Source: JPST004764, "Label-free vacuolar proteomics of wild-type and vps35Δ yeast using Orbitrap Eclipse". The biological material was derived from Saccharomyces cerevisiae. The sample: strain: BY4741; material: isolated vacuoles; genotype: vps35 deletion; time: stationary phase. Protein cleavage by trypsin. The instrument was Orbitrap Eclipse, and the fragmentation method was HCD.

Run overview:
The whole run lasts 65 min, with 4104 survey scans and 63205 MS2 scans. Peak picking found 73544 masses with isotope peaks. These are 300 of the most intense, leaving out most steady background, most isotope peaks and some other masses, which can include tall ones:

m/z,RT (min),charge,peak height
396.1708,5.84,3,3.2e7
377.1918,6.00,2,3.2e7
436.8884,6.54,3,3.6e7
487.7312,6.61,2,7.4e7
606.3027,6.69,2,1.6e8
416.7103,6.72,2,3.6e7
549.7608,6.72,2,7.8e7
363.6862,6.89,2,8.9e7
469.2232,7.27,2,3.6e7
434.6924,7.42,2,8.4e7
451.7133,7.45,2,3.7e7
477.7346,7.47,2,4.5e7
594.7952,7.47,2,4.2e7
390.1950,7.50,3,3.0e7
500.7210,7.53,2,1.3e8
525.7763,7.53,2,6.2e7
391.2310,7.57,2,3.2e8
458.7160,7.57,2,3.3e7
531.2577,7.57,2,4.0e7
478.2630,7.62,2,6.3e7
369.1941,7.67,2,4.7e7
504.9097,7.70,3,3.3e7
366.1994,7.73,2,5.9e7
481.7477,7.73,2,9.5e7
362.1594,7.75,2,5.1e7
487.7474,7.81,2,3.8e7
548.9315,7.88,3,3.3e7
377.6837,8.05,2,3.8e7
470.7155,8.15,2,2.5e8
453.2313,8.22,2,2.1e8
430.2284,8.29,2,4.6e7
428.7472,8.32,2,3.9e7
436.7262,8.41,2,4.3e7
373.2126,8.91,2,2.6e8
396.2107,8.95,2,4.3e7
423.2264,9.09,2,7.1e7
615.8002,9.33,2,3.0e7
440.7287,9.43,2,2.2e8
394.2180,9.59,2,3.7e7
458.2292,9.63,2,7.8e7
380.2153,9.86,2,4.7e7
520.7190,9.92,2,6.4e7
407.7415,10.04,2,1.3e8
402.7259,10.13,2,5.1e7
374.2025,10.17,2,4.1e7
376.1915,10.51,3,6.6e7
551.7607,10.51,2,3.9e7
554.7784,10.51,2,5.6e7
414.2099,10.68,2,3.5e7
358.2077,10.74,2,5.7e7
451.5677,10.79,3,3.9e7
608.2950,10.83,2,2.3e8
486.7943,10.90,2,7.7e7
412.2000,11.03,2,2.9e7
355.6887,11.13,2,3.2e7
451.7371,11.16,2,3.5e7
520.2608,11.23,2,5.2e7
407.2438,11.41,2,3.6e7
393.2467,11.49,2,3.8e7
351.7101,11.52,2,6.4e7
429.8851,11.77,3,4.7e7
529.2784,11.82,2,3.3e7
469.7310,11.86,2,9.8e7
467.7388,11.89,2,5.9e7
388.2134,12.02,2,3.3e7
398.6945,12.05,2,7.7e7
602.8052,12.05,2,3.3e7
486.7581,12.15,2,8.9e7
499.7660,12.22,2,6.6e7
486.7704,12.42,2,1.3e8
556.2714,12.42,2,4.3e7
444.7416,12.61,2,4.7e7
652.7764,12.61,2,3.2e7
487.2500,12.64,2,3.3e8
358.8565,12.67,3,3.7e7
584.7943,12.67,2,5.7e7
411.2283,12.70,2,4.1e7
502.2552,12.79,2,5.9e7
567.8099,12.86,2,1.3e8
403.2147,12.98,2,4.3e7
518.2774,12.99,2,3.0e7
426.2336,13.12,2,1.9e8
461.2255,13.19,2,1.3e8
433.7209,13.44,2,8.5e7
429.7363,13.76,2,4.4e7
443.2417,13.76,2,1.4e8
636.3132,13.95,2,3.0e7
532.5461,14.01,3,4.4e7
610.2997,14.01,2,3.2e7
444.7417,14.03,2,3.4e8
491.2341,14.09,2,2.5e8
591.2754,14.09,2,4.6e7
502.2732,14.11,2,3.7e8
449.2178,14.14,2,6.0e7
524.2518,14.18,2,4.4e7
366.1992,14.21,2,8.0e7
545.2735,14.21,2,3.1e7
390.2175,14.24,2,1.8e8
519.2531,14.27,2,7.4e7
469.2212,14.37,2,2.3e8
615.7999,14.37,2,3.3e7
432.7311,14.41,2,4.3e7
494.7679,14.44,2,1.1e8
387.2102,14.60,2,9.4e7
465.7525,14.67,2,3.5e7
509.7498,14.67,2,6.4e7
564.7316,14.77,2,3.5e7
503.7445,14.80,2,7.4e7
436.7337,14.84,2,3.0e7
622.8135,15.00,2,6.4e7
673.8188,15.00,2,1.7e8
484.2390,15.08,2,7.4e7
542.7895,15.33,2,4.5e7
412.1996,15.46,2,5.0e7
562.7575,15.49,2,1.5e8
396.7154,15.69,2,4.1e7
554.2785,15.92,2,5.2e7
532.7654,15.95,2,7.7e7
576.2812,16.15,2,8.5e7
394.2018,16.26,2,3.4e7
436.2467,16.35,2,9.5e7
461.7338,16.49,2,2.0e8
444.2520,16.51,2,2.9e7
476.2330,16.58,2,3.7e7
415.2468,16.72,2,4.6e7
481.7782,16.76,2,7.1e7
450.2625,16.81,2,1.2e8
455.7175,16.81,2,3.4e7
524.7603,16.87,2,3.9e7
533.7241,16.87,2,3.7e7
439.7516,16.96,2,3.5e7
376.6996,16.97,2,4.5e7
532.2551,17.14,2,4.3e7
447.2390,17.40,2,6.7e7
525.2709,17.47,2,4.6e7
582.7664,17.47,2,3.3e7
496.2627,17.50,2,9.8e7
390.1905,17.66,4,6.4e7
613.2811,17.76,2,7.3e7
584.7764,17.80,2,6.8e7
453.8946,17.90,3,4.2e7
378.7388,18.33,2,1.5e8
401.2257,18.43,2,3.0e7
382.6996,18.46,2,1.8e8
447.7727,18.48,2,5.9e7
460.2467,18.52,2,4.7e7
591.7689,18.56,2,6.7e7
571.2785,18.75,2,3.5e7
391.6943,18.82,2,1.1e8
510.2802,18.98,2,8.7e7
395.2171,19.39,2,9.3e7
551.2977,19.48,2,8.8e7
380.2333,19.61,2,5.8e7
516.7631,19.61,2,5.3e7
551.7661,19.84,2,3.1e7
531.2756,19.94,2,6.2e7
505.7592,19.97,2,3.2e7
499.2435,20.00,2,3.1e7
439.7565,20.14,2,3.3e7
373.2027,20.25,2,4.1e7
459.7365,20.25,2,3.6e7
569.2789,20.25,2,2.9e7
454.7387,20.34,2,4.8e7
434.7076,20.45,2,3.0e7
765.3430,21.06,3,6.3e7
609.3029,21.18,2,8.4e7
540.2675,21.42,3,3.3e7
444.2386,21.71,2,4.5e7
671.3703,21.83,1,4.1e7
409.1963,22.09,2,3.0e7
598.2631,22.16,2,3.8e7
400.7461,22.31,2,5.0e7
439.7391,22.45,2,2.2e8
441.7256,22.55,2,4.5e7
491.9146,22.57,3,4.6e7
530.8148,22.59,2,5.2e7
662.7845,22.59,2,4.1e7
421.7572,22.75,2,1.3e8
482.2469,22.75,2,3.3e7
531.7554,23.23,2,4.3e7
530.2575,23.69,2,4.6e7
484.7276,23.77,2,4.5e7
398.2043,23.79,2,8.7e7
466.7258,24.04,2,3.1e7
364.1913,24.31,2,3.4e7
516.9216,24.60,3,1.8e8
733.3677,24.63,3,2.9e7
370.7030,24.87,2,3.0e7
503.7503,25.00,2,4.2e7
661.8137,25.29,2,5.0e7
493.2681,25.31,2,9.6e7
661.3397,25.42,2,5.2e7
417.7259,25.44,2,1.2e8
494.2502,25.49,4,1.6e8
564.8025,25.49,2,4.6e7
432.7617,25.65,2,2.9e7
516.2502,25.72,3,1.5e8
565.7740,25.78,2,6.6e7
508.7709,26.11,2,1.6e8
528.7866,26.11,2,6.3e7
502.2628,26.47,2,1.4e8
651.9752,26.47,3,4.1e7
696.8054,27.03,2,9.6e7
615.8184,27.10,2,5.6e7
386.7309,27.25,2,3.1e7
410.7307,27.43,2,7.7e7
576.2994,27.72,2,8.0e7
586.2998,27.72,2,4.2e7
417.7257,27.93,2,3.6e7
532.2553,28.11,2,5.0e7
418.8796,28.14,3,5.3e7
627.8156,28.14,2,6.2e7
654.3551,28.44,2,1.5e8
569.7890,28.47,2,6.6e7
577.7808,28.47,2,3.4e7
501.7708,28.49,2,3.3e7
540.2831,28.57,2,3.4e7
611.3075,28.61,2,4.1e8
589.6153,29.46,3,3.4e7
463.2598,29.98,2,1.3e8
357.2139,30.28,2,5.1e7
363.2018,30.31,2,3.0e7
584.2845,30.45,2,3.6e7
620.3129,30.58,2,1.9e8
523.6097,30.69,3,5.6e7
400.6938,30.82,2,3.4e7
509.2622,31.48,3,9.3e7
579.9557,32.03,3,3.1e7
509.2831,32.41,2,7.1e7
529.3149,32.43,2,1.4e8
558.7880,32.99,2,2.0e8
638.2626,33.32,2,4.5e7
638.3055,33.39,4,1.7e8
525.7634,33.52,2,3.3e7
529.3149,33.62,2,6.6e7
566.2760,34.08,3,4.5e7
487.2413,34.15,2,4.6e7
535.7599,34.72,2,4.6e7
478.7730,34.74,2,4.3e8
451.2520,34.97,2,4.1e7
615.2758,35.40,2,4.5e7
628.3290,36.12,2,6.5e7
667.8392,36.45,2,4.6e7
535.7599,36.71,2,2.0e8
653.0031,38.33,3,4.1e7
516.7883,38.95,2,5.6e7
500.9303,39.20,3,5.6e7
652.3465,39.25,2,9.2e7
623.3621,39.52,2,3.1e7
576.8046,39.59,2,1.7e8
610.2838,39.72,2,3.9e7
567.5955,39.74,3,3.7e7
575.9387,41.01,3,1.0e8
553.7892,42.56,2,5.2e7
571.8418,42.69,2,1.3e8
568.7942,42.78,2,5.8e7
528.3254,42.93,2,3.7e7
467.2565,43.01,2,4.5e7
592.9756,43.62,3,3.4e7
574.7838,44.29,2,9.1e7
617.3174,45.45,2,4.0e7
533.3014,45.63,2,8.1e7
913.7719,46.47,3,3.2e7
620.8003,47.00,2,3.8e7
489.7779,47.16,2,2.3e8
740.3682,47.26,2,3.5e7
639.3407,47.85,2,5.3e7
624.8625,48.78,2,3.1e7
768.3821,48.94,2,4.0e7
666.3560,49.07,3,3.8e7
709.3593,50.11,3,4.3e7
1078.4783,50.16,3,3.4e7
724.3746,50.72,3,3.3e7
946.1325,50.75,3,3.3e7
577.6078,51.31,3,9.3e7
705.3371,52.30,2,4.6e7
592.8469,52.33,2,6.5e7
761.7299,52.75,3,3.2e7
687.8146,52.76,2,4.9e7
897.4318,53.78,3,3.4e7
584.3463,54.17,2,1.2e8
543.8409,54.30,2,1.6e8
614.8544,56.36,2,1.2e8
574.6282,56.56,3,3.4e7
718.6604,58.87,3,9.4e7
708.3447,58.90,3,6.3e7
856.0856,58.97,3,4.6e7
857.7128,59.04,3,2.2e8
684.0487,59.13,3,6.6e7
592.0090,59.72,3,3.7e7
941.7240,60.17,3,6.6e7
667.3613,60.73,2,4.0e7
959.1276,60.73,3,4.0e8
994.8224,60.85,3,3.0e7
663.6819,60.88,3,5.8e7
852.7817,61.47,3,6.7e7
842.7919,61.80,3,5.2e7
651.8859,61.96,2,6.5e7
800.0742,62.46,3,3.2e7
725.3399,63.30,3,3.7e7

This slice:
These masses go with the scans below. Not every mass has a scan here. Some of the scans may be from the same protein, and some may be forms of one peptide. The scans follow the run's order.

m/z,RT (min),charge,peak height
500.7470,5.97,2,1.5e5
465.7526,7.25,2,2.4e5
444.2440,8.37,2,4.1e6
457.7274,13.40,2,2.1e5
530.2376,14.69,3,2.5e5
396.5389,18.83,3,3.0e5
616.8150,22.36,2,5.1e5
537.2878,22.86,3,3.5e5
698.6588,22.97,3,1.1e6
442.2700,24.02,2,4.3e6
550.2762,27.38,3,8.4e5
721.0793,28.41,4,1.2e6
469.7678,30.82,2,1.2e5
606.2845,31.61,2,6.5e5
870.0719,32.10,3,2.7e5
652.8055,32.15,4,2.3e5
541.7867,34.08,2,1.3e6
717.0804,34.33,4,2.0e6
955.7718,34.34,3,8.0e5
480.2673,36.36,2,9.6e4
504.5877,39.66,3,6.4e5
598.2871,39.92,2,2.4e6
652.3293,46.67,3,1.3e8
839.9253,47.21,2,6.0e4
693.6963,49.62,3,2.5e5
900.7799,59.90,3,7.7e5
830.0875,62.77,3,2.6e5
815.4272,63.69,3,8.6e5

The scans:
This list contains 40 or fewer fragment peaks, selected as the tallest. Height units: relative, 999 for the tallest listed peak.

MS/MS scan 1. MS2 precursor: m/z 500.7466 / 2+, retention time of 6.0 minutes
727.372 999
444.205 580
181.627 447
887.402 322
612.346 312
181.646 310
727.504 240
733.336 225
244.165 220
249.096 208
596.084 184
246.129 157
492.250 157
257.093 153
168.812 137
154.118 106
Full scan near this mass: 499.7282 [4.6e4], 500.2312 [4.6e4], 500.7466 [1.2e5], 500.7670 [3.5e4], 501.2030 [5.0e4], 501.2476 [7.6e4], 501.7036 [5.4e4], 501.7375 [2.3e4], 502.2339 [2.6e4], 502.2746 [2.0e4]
Peak assignments: y(6) at 612.346; y(7) +D at 727.372; y(8) +C[+57.0215] at 887.402; y(8) 2+ at 444.205; a(2) at 246.129
Putative peptide: LC[+57.0215]DGHTVAK
Estimated probability: 90%
From: Phosphatidylglycerol phospholipase C (PGC1, Q08959)

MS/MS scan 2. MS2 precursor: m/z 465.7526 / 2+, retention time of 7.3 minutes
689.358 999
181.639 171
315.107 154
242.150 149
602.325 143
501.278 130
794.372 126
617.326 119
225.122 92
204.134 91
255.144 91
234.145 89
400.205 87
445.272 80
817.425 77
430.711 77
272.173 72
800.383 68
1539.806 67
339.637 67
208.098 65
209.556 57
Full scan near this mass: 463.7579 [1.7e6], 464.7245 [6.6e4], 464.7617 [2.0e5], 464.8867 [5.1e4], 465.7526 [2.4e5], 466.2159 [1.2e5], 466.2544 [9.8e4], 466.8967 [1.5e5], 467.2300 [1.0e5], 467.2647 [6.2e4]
Peak assignments: y(2) +PR at 272.173; y(5) +GTA at 501.278; y(6) +T at 602.325; y(7) +S at 689.358; b(2) +LQ at 242.150; y(2)-NH3 at 255.144; y(8)-NH3 at 800.383; y(8)-H2O 2+ at 400.205; b(2)-NH3 at 225.122
Putative peptide: LQSTGTAPR
Estimated probability: 99%
From: Peroxisomal membrane protein PEX15 (PEX15, Q08215)

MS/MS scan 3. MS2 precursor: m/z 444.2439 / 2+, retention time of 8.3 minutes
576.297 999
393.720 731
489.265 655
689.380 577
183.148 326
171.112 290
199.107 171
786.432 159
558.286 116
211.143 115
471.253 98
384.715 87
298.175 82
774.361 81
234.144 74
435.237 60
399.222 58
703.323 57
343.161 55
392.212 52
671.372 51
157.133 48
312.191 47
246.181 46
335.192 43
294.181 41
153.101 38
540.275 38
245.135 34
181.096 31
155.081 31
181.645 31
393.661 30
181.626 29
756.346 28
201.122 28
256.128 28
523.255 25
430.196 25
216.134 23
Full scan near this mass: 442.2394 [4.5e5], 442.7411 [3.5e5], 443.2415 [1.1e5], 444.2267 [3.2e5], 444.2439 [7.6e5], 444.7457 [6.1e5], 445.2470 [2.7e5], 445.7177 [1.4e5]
Peak assignments: y(2) +SK at 234.144; y(3) +T at 335.192; y(4) +G at 392.212; y(5) +P at 489.265; y(5) 2+ at 245.135; y(6) +S at 576.297; y(7) +I at 689.380; y(8) +P at 786.432; y(8) 2+ at 393.720; b(2) +TP at 199.107; b(3) +I at 312.191; b(4) +S at 399.222; y(2)-H2O at 216.134; y(5)-H2O at 471.253; y(6)-H2O at 558.286; y(7)-H2O at 671.372; y(8)-H2O 2+ at 384.715; b(2)-H2O at 181.096; b(3)-H2O at 294.181; a(2) at 171.112; precursor-H2O 2+ at 435.237; int PG at 155.081; int PI-CO at 183.148; int IS at 201.122; int PI at 211.143; int PGT at 256.128; int PIS at 298.175; int SPGT at 343.161
Putative peptide: TPISPGTSK
Estimated probability: 99%
From: Syntaxin VAM3 (VAM3, Q12241)

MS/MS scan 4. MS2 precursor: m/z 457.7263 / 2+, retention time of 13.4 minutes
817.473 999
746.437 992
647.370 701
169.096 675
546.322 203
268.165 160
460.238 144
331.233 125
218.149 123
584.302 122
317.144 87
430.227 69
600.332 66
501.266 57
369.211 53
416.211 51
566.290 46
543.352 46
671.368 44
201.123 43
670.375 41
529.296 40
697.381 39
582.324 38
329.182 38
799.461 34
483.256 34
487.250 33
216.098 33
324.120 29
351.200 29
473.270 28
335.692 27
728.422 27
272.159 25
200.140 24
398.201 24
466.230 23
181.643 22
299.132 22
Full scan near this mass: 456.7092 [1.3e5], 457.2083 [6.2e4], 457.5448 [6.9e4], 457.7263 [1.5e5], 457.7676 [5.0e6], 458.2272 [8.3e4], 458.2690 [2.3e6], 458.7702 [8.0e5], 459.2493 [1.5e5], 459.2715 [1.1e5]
Peak assignments: y(4) at 460.238; y(6) +PL at 670.375; y(6) 2+ at 335.692; b(3)-H2O at 324.120
Putative peptide: EDPLPSEK
Estimated probability: 40%
From: Serine/threonine-protein kinase BUR1 (SGV1, P23293), if the peptide is right

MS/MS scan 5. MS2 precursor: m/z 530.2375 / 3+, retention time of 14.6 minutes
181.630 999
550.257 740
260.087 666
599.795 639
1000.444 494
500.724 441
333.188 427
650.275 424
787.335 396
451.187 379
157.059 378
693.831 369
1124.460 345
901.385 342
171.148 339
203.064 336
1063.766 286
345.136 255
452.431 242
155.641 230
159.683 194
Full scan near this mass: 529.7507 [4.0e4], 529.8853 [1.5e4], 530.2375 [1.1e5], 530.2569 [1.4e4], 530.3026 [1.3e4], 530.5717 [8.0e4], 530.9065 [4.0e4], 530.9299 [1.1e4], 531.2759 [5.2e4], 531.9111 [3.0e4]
Peak assignments: y(3) +TGR at 333.188; y(6) +DSD at 650.275; y(7) +H at 787.335; y(8) +N at 901.385; y(8) 2+ at 451.187; y(9) +V at 1000.444; y(9) 2+ at 500.724; y(10) 2+ +V at 550.257; y(11) 2+ +V at 599.795; y(13) 2+ +GM at 693.831; b(2) +SD at 203.064; b(3) +G at 260.087; b(11)-NH3 at 1124.460
Putative peptide: SDGMVVVNHDSDTGR
Estimated probability: 99%
From: Phosphatidylglycerol phospholipase C (PGC1, Q08959)

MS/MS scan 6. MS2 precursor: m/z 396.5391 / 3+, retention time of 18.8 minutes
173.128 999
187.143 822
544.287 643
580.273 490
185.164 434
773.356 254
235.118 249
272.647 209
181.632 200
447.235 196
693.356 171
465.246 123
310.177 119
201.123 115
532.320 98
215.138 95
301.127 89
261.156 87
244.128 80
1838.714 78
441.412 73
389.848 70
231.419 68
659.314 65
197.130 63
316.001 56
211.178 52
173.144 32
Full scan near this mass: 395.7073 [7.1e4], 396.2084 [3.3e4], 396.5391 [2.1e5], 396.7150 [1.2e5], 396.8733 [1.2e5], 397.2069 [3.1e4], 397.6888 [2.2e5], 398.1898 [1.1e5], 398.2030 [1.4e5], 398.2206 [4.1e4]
Peak assignments: y(2) +YK at 310.177; y(3) +H at 447.235; y(4) +P at 544.287; y(4) 2+ at 272.647; y(5) +D at 659.314; y(6) +N at 773.356; b(2) +SL at 201.123; a(2) at 173.128; int LT-CO at 187.143; int LT-H2O at 197.130; int LT at 215.138; int PH at 235.118; int HY at 301.127
Putative peptide: SLTLNDPHYK
Estimated probability: 99%
From: Phosphatidylglycerol phospholipase C (PGC1, Q08959)

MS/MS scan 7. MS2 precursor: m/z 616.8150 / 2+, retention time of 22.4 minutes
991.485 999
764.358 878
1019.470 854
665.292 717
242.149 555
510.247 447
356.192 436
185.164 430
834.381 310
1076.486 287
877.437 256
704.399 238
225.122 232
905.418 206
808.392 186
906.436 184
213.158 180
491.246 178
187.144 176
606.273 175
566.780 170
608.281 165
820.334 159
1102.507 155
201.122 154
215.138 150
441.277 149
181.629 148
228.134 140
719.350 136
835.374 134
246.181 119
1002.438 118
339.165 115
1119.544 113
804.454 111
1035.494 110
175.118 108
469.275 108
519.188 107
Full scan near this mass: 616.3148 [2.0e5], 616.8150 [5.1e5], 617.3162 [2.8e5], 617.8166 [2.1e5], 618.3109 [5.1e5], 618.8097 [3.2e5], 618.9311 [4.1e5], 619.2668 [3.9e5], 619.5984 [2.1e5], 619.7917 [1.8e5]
Peak assignments: y(2) +VK at 246.181; y(6) at 665.292; y(7) +V at 764.358; y(8) +I at 877.437; y(9) +N at 991.485; y(10) +Q at 1119.544; b(2) +IQ at 242.149; b(3) +N at 356.192; b(4) +I at 469.275; y(10)-NH3 at 1102.507; b(2)-NH3 at 225.122; b(3)-NH3 at 339.165; int NI at 228.134
Putative peptide: IQNIVGSC[+57.0215]DVK
Estimated probability: 99%
From: TATA-box-binding protein (SPT15, P13393)
Probable co-eluting peptide: VLNADLDGETGK [z=2] - b(2) at 213.158; y(5) at 491.246; y(6) at 606.273; y(7) at 719.350; y(8) at 834.381; y(9) at 905.418

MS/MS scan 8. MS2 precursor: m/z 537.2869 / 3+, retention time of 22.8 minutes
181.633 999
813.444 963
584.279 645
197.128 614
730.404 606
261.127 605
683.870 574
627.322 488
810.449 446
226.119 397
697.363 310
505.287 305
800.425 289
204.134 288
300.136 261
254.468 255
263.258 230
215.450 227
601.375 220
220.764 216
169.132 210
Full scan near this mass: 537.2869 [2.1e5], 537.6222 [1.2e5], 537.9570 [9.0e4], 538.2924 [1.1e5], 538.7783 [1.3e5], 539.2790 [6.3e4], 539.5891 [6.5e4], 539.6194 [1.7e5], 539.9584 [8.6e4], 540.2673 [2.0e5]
Peak assignments: y(2) +GK at 204.134; y(5) +HQN[+0.9840] at 584.279; y(6) +I at 697.363; y(7) +L at 810.449; y(11) 2+ at 627.322; y(12) 2+ +I at 683.870; b(2)-H2O at 226.119; b(9)-NH3 2+ at 505.287
Putative peptide: DKIESNILIHQN[+0.9840]GK
Estimated probability: 85%
From: Syntaxin VAM3 (VAM3, Q12241)

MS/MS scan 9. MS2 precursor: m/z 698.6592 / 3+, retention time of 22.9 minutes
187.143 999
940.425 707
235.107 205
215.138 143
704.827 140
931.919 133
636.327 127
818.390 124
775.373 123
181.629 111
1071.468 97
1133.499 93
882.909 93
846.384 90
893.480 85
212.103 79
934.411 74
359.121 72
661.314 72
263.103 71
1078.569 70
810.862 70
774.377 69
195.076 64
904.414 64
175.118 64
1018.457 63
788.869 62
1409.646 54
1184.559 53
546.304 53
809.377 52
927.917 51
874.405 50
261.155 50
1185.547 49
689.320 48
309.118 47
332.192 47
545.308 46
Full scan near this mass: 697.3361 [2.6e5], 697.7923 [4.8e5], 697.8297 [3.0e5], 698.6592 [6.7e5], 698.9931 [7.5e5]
Peak assignments: y(2) +NK at 261.155; y(3) +A at 332.192; y(8) at 934.411; y(9) +H at 1071.468; y(10) +L at 1184.559; y(11) 2+ +H at 661.314; y(12) 2+ +S at 704.827; y(14) 2+ +NI at 818.390; y(15) 2+ +E at 882.909; y(16) 2+ +D at 940.425; b(2) +TI at 215.138; y(14)-H2O 2+ at 809.377; y(15)-NH3 2+ at 874.405; y(16)-NH3 2+ at 931.919; a(2) at 187.143; int DEN at 359.121
Putative peptide: TIDENISHLHDNMQNANK
Estimated probability: 99%
From: Syntaxin VAM3 (VAM3, Q12241)

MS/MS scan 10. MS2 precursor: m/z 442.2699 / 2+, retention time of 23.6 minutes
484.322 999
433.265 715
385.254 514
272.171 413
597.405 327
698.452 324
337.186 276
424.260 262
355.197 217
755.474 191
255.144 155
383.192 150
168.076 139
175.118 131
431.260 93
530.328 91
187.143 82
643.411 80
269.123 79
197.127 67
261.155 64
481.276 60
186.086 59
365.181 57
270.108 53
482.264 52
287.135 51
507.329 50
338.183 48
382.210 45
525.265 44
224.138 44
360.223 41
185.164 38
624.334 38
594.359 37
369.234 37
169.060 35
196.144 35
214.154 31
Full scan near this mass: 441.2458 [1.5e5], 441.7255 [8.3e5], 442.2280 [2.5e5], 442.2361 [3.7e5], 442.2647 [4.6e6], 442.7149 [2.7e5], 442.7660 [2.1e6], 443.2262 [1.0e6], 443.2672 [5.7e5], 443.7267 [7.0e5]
Peak assignments: y(1) +R at 175.118; y(2) +P at 272.171; y(3) +I at 385.254; y(4) +V at 484.322; y(5) +I at 597.405; y(6) +T at 698.452; y(7) +G at 755.474; b(2) +QG at 186.086; b(3) +T at 287.135; y(2)-NH3 at 255.144; y(7)-H2O 2+ at 369.234; b(2)-H2O at 168.076; b(2)-NH3 at 169.060; b(3)-H2O at 269.123; b(3)-NH3 at 270.108; b(4)-H2O at 382.210; b(4)-NH3 at 383.192; b(5)-H2O at 481.276; b(5)-NH3 at 482.264; b(6)-H2O at 594.359; precursor-H2O 2+ at 433.265
Putative peptide: QGTIVIPR
Estimated probability: 99%
From: D-arabinose dehydrogenase [NAD(P)+] heavy chain (ARA1, P38115)

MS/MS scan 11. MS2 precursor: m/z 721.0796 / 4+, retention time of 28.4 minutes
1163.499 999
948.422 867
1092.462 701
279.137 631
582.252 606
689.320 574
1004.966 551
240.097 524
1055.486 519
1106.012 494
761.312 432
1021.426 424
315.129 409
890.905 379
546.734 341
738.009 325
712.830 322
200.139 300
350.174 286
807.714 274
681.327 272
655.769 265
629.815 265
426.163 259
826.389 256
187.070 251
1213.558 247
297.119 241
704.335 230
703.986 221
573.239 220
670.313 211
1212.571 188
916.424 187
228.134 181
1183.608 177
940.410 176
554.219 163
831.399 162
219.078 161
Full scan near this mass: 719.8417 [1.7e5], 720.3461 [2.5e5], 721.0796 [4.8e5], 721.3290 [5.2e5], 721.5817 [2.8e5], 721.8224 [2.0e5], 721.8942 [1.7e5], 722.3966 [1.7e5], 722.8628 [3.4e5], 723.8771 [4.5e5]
Peak assignments: y(12) 2+ at 712.830; y(14) 2+ +NI at 826.389; y(15) 2+ +E at 890.905; y(16) 2+ +D at 948.422; y(17) 2+ +I at 1004.966; y(17) 3+ at 670.313; y(18) 2+ +T at 1055.486; y(18) 3+ at 703.986; y(19) 2+ +T at 1106.012; b(3) +EQG at 315.129; y(5)-NH3 2+ at 279.137; y(16)-CH4SO 2+ at 916.424; b(2)-H2O at 240.097; b(3)-H2O at 297.119; b(4)-H2O at 426.163; b(5)-H2O at 554.219; int GE at 187.070; int QV-CO at 200.139; int QV at 228.134
Putative peptide: EQGEQVTTIDENISHLHDNM[+15.9949]QNANK
Estimated probability: 90%
From: Syntaxin VAM3 (VAM3, Q12241)

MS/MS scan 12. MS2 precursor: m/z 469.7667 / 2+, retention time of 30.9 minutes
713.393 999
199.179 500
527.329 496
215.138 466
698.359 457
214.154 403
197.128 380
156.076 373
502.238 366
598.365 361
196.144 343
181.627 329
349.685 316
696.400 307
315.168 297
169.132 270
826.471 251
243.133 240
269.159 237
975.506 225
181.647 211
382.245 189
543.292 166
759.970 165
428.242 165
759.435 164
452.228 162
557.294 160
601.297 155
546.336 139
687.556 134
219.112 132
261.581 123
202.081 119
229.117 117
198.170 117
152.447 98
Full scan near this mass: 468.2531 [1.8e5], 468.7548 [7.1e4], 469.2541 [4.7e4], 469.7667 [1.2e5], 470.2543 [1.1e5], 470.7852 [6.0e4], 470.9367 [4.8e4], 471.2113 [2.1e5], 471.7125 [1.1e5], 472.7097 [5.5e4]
Peak assignments: y(1) +H at 156.076; y(2) +I at 269.159; y(3) +L at 382.245; y(6) +SNI at 696.400; b(2) +IE at 243.133; b(5) +SNI at 557.294; a(2) at 215.138
Putative peptide: IESNILIH
Estimated probability: 95%
From: Syntaxin VAM3 (VAM3, Q12241)

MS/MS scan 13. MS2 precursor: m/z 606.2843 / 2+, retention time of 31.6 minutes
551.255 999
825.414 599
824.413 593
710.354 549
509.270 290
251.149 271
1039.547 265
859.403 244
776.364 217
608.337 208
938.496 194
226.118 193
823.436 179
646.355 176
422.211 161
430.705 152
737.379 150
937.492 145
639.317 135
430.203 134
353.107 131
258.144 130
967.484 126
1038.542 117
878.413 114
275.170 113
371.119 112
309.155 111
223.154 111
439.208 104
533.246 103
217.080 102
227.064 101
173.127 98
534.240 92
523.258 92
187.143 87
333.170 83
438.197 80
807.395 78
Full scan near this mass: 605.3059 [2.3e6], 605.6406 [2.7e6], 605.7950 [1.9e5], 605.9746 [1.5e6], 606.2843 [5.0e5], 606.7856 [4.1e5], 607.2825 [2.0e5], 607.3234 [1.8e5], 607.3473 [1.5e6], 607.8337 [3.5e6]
Peak assignments: y(5) at 639.317; y(6) +A at 710.354; y(7) +L at 823.436; y(9) +GS at 967.484; y(6)-CH4SO at 646.355; y(10)-NH3 2+ at 533.246; b(2)-H2O at 227.064; b(4)-H2O at 371.119; a(2) at 217.080
Putative peptide: EDGSLAMM[+15.9949]TLK
Estimated probability: 50%
Close rivals: EDGSLAM[+15.9949]MTLK (confidence 40%)
These differ only in where the modification sits.
From: Phosphatidylglycerol phospholipase C (PGC1, Q08959)
Probable co-eluting peptide: HLGNEPQTLSEVSFQK [z=3] - b(2) at 251.149; y(2) at 275.170; y(4) at 509.270; b(5) at 551.255; y(5) at 608.337; y(6) at 737.379; b(7) at 776.364; y(7) at 824.413; y(9) at 1038.542

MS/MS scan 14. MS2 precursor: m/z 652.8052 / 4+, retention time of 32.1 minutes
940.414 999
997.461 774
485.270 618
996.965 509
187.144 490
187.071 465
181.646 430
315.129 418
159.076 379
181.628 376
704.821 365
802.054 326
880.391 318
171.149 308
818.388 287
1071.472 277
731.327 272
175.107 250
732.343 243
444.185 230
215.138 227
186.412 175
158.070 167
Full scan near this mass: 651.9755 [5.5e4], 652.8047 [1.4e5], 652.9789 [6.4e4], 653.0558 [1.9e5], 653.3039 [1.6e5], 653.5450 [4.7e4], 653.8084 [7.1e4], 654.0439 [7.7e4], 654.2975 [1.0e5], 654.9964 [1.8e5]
Relative to scan 9, the neutral mass is about 514.24 Da heavier. Shared peaks include scan 9's y(9), y(12) 2+, y(14) 2+ and y(16) 2+.
Peak assignments: y(9) at 1071.472; y(12) 2+ +SHL at 704.821; y(14) 2+ +NI at 818.388; y(16) 2+ +DE at 940.414; y(17) 2+ +I at 996.965; y(19) 3+ +TT at 732.343; b(2) +GE at 187.071; b(3) +Q at 315.129; a(2) at 159.076; int TI-CO at 187.144; int TI at 215.138; y(17) 2+ M+1 at 997.461
Putative peptide: GEQVTTIDENISHLHDNMQNANK
Estimated probability: 90%
From: Syntaxin VAM3 (VAM3, Q12241)

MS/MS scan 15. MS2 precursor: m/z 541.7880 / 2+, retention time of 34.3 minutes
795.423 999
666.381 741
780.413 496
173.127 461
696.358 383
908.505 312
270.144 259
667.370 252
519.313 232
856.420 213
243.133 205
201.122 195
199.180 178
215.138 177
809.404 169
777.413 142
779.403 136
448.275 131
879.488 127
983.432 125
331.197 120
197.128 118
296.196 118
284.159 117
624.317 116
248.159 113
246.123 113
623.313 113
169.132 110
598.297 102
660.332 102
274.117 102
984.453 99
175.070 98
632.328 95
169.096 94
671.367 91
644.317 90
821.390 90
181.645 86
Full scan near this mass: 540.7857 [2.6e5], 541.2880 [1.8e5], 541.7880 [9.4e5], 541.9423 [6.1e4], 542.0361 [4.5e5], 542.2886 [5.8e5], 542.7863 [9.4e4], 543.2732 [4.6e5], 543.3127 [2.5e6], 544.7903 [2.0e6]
Peak assignments: y(2) +TK at 248.159; y(4) +SL at 448.275; y(5) +A at 519.313; y(6) +F at 666.381; y(7) +E at 795.423; y(8) +I at 908.505; b(2) +SS at 175.070; y(7)-H2O at 777.413; b(3)-H2O at 270.144
Putative peptide: SSIEFASLTK
Estimated probability: 99%
From: D-arabinose dehydrogenase [NAD(P)+] heavy chain (ARA1, P38115)

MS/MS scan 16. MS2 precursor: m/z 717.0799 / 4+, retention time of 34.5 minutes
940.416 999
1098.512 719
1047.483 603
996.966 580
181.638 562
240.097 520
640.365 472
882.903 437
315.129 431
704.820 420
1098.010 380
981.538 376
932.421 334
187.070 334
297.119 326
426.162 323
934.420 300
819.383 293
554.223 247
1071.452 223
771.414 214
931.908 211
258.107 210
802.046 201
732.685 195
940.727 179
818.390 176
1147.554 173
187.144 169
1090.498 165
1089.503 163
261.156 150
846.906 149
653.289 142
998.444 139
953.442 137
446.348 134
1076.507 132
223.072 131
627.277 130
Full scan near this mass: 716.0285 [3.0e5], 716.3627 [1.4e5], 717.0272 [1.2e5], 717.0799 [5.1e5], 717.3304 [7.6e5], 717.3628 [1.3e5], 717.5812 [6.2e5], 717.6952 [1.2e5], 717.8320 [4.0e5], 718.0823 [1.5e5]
Against scan 11, the neutral mass is about 16.00 Da lighter. The peaks in common include scan 11's b(3). Moved by the same mass, divided by the ion's charge: scan 11's y(12) 2+ to 704.820, y(14) 2+ to 818.390, y(15) 2+ to 882.903, y(16) 2+ to 940.416, y(17) 2+ to 996.966.
Peak assignments: y(2) +NK at 261.156; y(7) at 819.383; y(9) +HD at 1071.452; y(12) 2+ +SHL at 704.820; y(14) 2+ +NI at 818.390; y(15) 2+ +E at 882.903; y(16) 2+ +D at 940.416; y(16) 3+ at 627.277; y(17) 2+ +I at 996.966; y(18) 2+ +T at 1047.483; y(19) 2+ +T at 1098.010; y(20) 2+ +V at 1147.554; b(2) +EQ at 258.107; b(3) +G at 315.129; y(16)-NH3 2+ at 931.908; y(19)-NH3 2+ at 1089.503; b(2)-H2O at 240.097; b(3)-H2O at 297.119; b(4)-H2O at 426.162; b(5)-H2O at 554.223; b(6)-H2O at 653.289; int GE at 187.070; y(19) 2+ M+1 at 1098.512
Putative peptide: EQGEQVTTIDENISHLHDNMQNANK
Estimated probability: 99%
From: Syntaxin VAM3 (VAM3, Q12241)

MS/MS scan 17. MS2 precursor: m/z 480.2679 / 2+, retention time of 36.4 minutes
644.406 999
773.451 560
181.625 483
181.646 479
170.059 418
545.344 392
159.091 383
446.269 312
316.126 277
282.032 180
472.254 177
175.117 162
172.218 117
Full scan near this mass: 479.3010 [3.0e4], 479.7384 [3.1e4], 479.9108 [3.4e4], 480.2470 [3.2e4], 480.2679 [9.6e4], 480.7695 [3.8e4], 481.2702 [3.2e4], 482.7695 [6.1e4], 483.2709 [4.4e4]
Peak assignments: y(1) +R at 175.117; y(4) +TGI at 446.269; y(5) +V at 545.344; y(6) +V at 644.406; y(7) +E at 773.451; b(2) +WE at 316.126; immonium W at 159.091
Putative peptide: WEVVTGIR
Estimated probability: 99%
From: Peroxisome assembly protein 12 (PEX12, Q04370)

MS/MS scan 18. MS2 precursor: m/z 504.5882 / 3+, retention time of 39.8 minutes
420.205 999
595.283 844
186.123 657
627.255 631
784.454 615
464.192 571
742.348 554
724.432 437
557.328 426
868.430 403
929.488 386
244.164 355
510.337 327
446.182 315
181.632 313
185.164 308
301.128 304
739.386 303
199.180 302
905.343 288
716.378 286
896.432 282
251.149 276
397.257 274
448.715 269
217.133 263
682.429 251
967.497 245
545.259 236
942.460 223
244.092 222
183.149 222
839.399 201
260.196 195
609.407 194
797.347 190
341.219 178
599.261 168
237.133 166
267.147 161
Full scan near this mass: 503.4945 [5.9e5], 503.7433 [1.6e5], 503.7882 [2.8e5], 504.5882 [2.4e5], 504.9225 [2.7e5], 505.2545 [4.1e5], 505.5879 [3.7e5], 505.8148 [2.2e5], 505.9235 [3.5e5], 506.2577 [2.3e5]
Peak assignments: y(2) +PK at 244.164; y(6) at 739.386; y(7) +E at 868.430; y(8) +V at 967.497; b(5) at 545.259
Putative peptide: STENIVENMLHPK
Estimated probability: 80%
From: D-arabinose dehydrogenase [NAD(P)+] heavy chain (ARA1, P38115), if the peptide is right

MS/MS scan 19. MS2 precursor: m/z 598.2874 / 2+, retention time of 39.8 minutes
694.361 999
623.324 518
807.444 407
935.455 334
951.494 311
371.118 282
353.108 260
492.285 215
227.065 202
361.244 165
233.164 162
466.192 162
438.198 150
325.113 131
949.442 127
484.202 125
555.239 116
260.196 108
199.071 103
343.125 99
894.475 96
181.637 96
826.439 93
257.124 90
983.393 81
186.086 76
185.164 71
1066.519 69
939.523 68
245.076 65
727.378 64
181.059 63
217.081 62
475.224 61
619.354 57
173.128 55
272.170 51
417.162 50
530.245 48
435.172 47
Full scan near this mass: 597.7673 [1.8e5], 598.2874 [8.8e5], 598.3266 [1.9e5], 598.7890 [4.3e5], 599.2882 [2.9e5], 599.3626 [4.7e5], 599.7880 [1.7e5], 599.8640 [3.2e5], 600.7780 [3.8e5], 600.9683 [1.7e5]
Peak assignments: y(2) +LK at 260.196; y(3) +T at 361.244; y(4) +M at 492.285; y(5) +M at 623.324; y(6) +A at 694.361; y(7) +L at 807.444; y(8) +S at 894.475; y(9) +G at 951.494; y(10) +D at 1066.519; b(2) +ED at 245.076; b(2)-H2O at 227.065; b(4)-H2O at 371.118; b(5)-H2O at 484.202; b(6)-H2O at 555.239; a(2) at 217.081; int AMMT at 435.172
Putative peptide: EDGSLAMMTLK
Estimated probability: 99%
From: Phosphatidylglycerol phospholipase C (PGC1, Q08959)

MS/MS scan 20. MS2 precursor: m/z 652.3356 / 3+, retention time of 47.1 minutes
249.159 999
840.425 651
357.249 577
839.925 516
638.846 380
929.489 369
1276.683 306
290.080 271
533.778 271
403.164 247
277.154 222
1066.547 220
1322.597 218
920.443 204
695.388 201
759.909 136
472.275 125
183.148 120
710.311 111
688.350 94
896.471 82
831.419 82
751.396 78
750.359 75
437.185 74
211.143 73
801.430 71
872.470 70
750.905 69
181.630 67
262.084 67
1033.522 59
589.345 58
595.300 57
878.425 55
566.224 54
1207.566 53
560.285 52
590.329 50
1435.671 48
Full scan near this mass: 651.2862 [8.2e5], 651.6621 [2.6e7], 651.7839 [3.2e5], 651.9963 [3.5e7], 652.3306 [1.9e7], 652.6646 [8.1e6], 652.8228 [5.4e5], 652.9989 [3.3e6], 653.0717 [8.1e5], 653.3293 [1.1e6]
Peak assignments: y(3) +PIK at 357.249; y(4) +D at 472.275; y(6) +TD at 688.350; y(7) +I at 801.430; y(8) +A at 872.470; y(9) +G at 929.489; y(10) +H at 1066.547; y(10) 2+ at 533.778; y(12) +PI at 1276.683; y(12) 2+ at 638.846; y(13) 2+ +L at 695.388; y(14) 2+ +E at 759.909; y(15) 2+ +C[+57.0215] at 839.925; y(15) 3+ at 560.285; y(16) 2+ +L at 896.471; b(2) +YL at 277.154; b(3) +C[+57.0215] at 437.185; b(4) +E at 566.224; y(14)-H2O 2+ at 750.905; y(14)-NH3 2+ at 751.396; y(15)-NH3 2+ at 831.419; a(2) at 249.159; int LP-CO at 183.148; int LP at 211.143; int C[+57.0215]E-CO at 262.084; int C[+57.0215]E at 290.080; int LC[+57.0215]E at 403.164; int PIHGAI at 589.345; y(15) 2+ M+1 at 840.425
Putative peptide: YLC[+57.0215]ELPIHGAITDDPIK
Estimated probability: 99%
From: Phosphatidylglycerol phospholipase C (PGC1, Q08959)

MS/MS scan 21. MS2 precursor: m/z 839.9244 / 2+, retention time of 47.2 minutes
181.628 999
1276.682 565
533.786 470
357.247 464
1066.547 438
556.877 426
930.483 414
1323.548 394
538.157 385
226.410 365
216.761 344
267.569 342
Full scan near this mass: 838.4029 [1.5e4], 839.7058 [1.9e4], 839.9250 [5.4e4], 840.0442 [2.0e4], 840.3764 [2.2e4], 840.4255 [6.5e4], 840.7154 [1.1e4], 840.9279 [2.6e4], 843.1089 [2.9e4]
Compared with scan 20, the neutral mass is about 276.15 Da lighter. Recurring here: that scan's y(3), y(10), y(10) 2+ and y(12).
Peak assignments: y(3) +PIK at 357.247; y(10) at 1066.547; y(10) 2+ at 533.786; y(12) +PI at 1276.682
Putative peptide: C[+57.0215]ELPIHGAITDDPIK
Estimated probability: 55%
From: Phosphatidylglycerol phospholipase C (PGC1, Q08959), if the peptide is right

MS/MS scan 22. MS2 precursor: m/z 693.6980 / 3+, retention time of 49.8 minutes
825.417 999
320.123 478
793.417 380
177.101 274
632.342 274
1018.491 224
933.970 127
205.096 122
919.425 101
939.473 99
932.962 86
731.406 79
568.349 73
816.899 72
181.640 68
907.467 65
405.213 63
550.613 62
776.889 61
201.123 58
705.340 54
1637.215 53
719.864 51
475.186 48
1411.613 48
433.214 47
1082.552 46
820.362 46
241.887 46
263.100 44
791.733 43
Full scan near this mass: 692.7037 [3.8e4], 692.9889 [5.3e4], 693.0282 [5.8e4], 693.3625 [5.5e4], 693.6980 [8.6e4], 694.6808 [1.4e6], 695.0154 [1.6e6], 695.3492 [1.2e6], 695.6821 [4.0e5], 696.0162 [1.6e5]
Peak assignments: none made
Putative peptide: not identified

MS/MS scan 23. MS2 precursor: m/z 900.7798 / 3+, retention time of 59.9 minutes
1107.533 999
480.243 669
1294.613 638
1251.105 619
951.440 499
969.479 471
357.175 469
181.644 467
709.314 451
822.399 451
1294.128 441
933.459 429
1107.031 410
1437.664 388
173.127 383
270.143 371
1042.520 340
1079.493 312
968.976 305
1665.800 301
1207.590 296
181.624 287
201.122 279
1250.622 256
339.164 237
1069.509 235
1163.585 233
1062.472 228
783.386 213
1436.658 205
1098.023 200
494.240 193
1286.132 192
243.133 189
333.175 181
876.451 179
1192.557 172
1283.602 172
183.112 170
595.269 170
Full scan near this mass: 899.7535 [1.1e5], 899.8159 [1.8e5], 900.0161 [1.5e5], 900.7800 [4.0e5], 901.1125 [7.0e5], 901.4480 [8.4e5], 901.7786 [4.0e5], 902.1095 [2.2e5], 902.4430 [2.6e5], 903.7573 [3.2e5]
Peak assignments: y(3) +GEK at 333.175; y(4) +F at 480.243; y(5) +D at 595.269; y(6) +N at 709.314; y(7) +L at 822.399; y(8) +E at 951.440; y(9) +Q at 1079.493; y(12) +DEL at 1436.658; y(14) +TK at 1665.800; y(16) 2+ +SL at 933.459; y(17) 2+ +A at 968.976; y(18) 2+ +F at 1042.520; y(19) 2+ +E at 1107.031; y(20) 2+ +I at 1163.585; y(22) 2+ +SS at 1250.622; y(23) 2+ +S at 1294.128; b(2) +IS at 201.122; y(9)-NH3 at 1062.472; y(19)-H2O 2+ at 1098.023; b(2)-H2O at 183.112; b(3)-H2O at 270.143; b(4)-H2O at 357.175; a(2) at 173.127; int IE at 243.133; y(17) 2+ M+1 at 969.479; y(19) 2+ M+1 at 1107.533
Putative peptide: ISSSIEFASLTKDELQELNDFGEK
Estimated probability: 99%
From: D-arabinose dehydrogenase [NAD(P)+] heavy chain (ARA1, P38115)

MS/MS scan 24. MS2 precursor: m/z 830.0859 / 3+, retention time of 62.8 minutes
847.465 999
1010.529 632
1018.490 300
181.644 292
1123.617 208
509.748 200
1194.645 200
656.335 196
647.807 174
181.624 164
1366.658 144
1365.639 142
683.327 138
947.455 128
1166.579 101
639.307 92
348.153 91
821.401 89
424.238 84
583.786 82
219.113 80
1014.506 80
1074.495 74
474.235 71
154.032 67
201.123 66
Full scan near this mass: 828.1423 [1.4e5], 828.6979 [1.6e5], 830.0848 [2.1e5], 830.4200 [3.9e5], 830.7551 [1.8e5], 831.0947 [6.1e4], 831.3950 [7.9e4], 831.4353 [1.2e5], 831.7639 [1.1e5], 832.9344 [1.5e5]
Peak assignments: y(7) at 847.465; y(7) 2+ at 424.238; y(8) +Y at 1010.529; y(9) +I at 1123.617; y(10) +A at 1194.645; b(5) at 656.335; b(7) +YQ at 947.455; b(7) 2+ at 474.235; b(8) +A at 1018.490; b(8) 2+ at 509.748; b(10) 2+ +FE at 647.807; b(11) +A at 1365.639; b(11) 2+ at 683.327; b(13) 2+ +IY at 821.401; b(5)-NH3 at 639.307; int LS at 201.123; int AF at 219.113; int AFE at 348.153
Putative peptide: QREEIYQAFEAIYPVLSEFR
Estimated probability: 90%
From: TATA-box-binding protein (SPT15, P13393)

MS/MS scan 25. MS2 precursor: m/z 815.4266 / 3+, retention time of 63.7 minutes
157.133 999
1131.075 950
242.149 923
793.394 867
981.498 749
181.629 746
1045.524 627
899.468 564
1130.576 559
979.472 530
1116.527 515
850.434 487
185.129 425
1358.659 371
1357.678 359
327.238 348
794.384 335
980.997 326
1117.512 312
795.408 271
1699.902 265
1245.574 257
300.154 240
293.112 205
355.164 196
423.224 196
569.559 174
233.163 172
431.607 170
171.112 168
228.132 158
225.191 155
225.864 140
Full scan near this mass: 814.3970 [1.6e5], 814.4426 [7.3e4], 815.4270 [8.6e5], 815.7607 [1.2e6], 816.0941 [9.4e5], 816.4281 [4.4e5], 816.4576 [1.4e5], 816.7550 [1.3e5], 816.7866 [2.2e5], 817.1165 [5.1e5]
Peak assignments: y(3) +FEK at 423.224; y(6) +PLC[+57.0215] at 793.394; y(7) +W at 979.472; y(8) +H at 1116.527; y(10) +LQ at 1357.678; y(14) 2+ at 899.468; y(15) 2+ +Y at 980.997; y(16) 2+ +E at 1045.524; y(18) 2+ +GL at 1130.576; b(2) +AL at 185.129; b(3) +G at 242.149; a(2) at 157.133; int LG at 171.112; int EY at 293.112; int GLE at 300.154; y(15) 2+ M+1 at 981.498; y(18) 2+ M+1 at 1131.075
Putative peptide: ALGLEYVDLLLQHWPLC[+57.0215]FEK
Estimated probability: 99%
From: D-arabinose dehydrogenase [NAD(P)+] heavy chain (ARA1, P38115)

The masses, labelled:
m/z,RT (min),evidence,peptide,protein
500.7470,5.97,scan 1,LC[+57.0215]DGHTVAK,PGC1
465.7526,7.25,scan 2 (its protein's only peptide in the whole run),LQSTGTAPR,PEX15 (rests on one peptide)
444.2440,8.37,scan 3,TPISPGTSK,VAM3
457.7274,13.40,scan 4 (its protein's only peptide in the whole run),EDPLPSEK (only a guess),"SGV1, if the peptide is right (rests on one peptide)"
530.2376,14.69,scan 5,SDGMVVVNHDSDTGR,PGC1
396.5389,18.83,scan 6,SLTLNDPHYK,PGC1
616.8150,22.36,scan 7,IQNIVGSC[+57.0215]DVK,SPT15
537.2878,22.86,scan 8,DKIESNILIHQN[+0.9840]GK,VAM3
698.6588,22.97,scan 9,TIDENISHLHDNMQNANK,VAM3
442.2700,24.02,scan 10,QGTIVIPR,ARA1
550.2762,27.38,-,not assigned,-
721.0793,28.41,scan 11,EQGEQVTTIDENISHLHDNM[+15.9949]QNANK,VAM3
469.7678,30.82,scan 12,IESNILIH,VAM3
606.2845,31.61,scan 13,EDGSLAMM[+15.9949]TLK (site uncertain),PGC1
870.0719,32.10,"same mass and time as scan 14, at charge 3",GEQVTTIDENISHLHDNMQNANK,VAM3
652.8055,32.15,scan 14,GEQVTTIDENISHLHDNMQNANK,VAM3
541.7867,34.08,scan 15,SSIEFASLTK,ARA1
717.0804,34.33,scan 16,EQGEQVTTIDENISHLHDNMQNANK,VAM3
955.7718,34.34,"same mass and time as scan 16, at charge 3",EQGEQVTTIDENISHLHDNMQNANK,VAM3
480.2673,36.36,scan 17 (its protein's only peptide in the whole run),WEVVTGIR,PEX12 (rests on one peptide)
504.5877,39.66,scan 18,STENIVENMLHPK (uncertain),"ARA1, if the peptide is right"
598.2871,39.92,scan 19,EDGSLAMMTLK,PGC1
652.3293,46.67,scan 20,YLC[+57.0215]ELPIHGAITDDPIK,PGC1
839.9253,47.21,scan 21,C[+57.0215]ELPIHGAITDDPIK (uncertain),"PGC1, if the peptide is right"
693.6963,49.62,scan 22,not assigned,-
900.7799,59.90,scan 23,ISSSIEFASLTKDELQELNDFGEK,ARA1
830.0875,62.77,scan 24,QREEIYQAFEAIYPVLSEFR,SPT15
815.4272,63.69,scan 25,ALGLEYVDLLLQHWPLC[+57.0215]FEK,ARA1

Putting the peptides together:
- Scans 1, 5, 6, 13, 19 and 20: 5 peptides of Phosphatidylglycerol phospholipase C (PGC1, Q08959). These scans cover residues 41-55, 78-88, 177-186, 230-246 and 250-258 of its 321 residues. Scan 21 may belong here too.
- Scans 3, 8, 9, 11, 12, 14 and 16: 6 peptides of Syntaxin VAM3 (VAM3, Q12241). These scans cover residues 77-90, 120-128 and 223-247 of its 283 residues.
- Scans 7 and 24: 2 peptides of TATA-box-binding protein (SPT15, P13393). These scans cover residues 157-167 and 219-238 of its 240 residues.
- Scans 10, 15, 23 and 25: 4 peptides of D-arabinose dehydrogenase [NAD(P)+] heavy chain (ARA1, P38115). These scans cover residues 119-138, 278-285 and 292-315 of its 344 residues. Scan 18 may belong here too.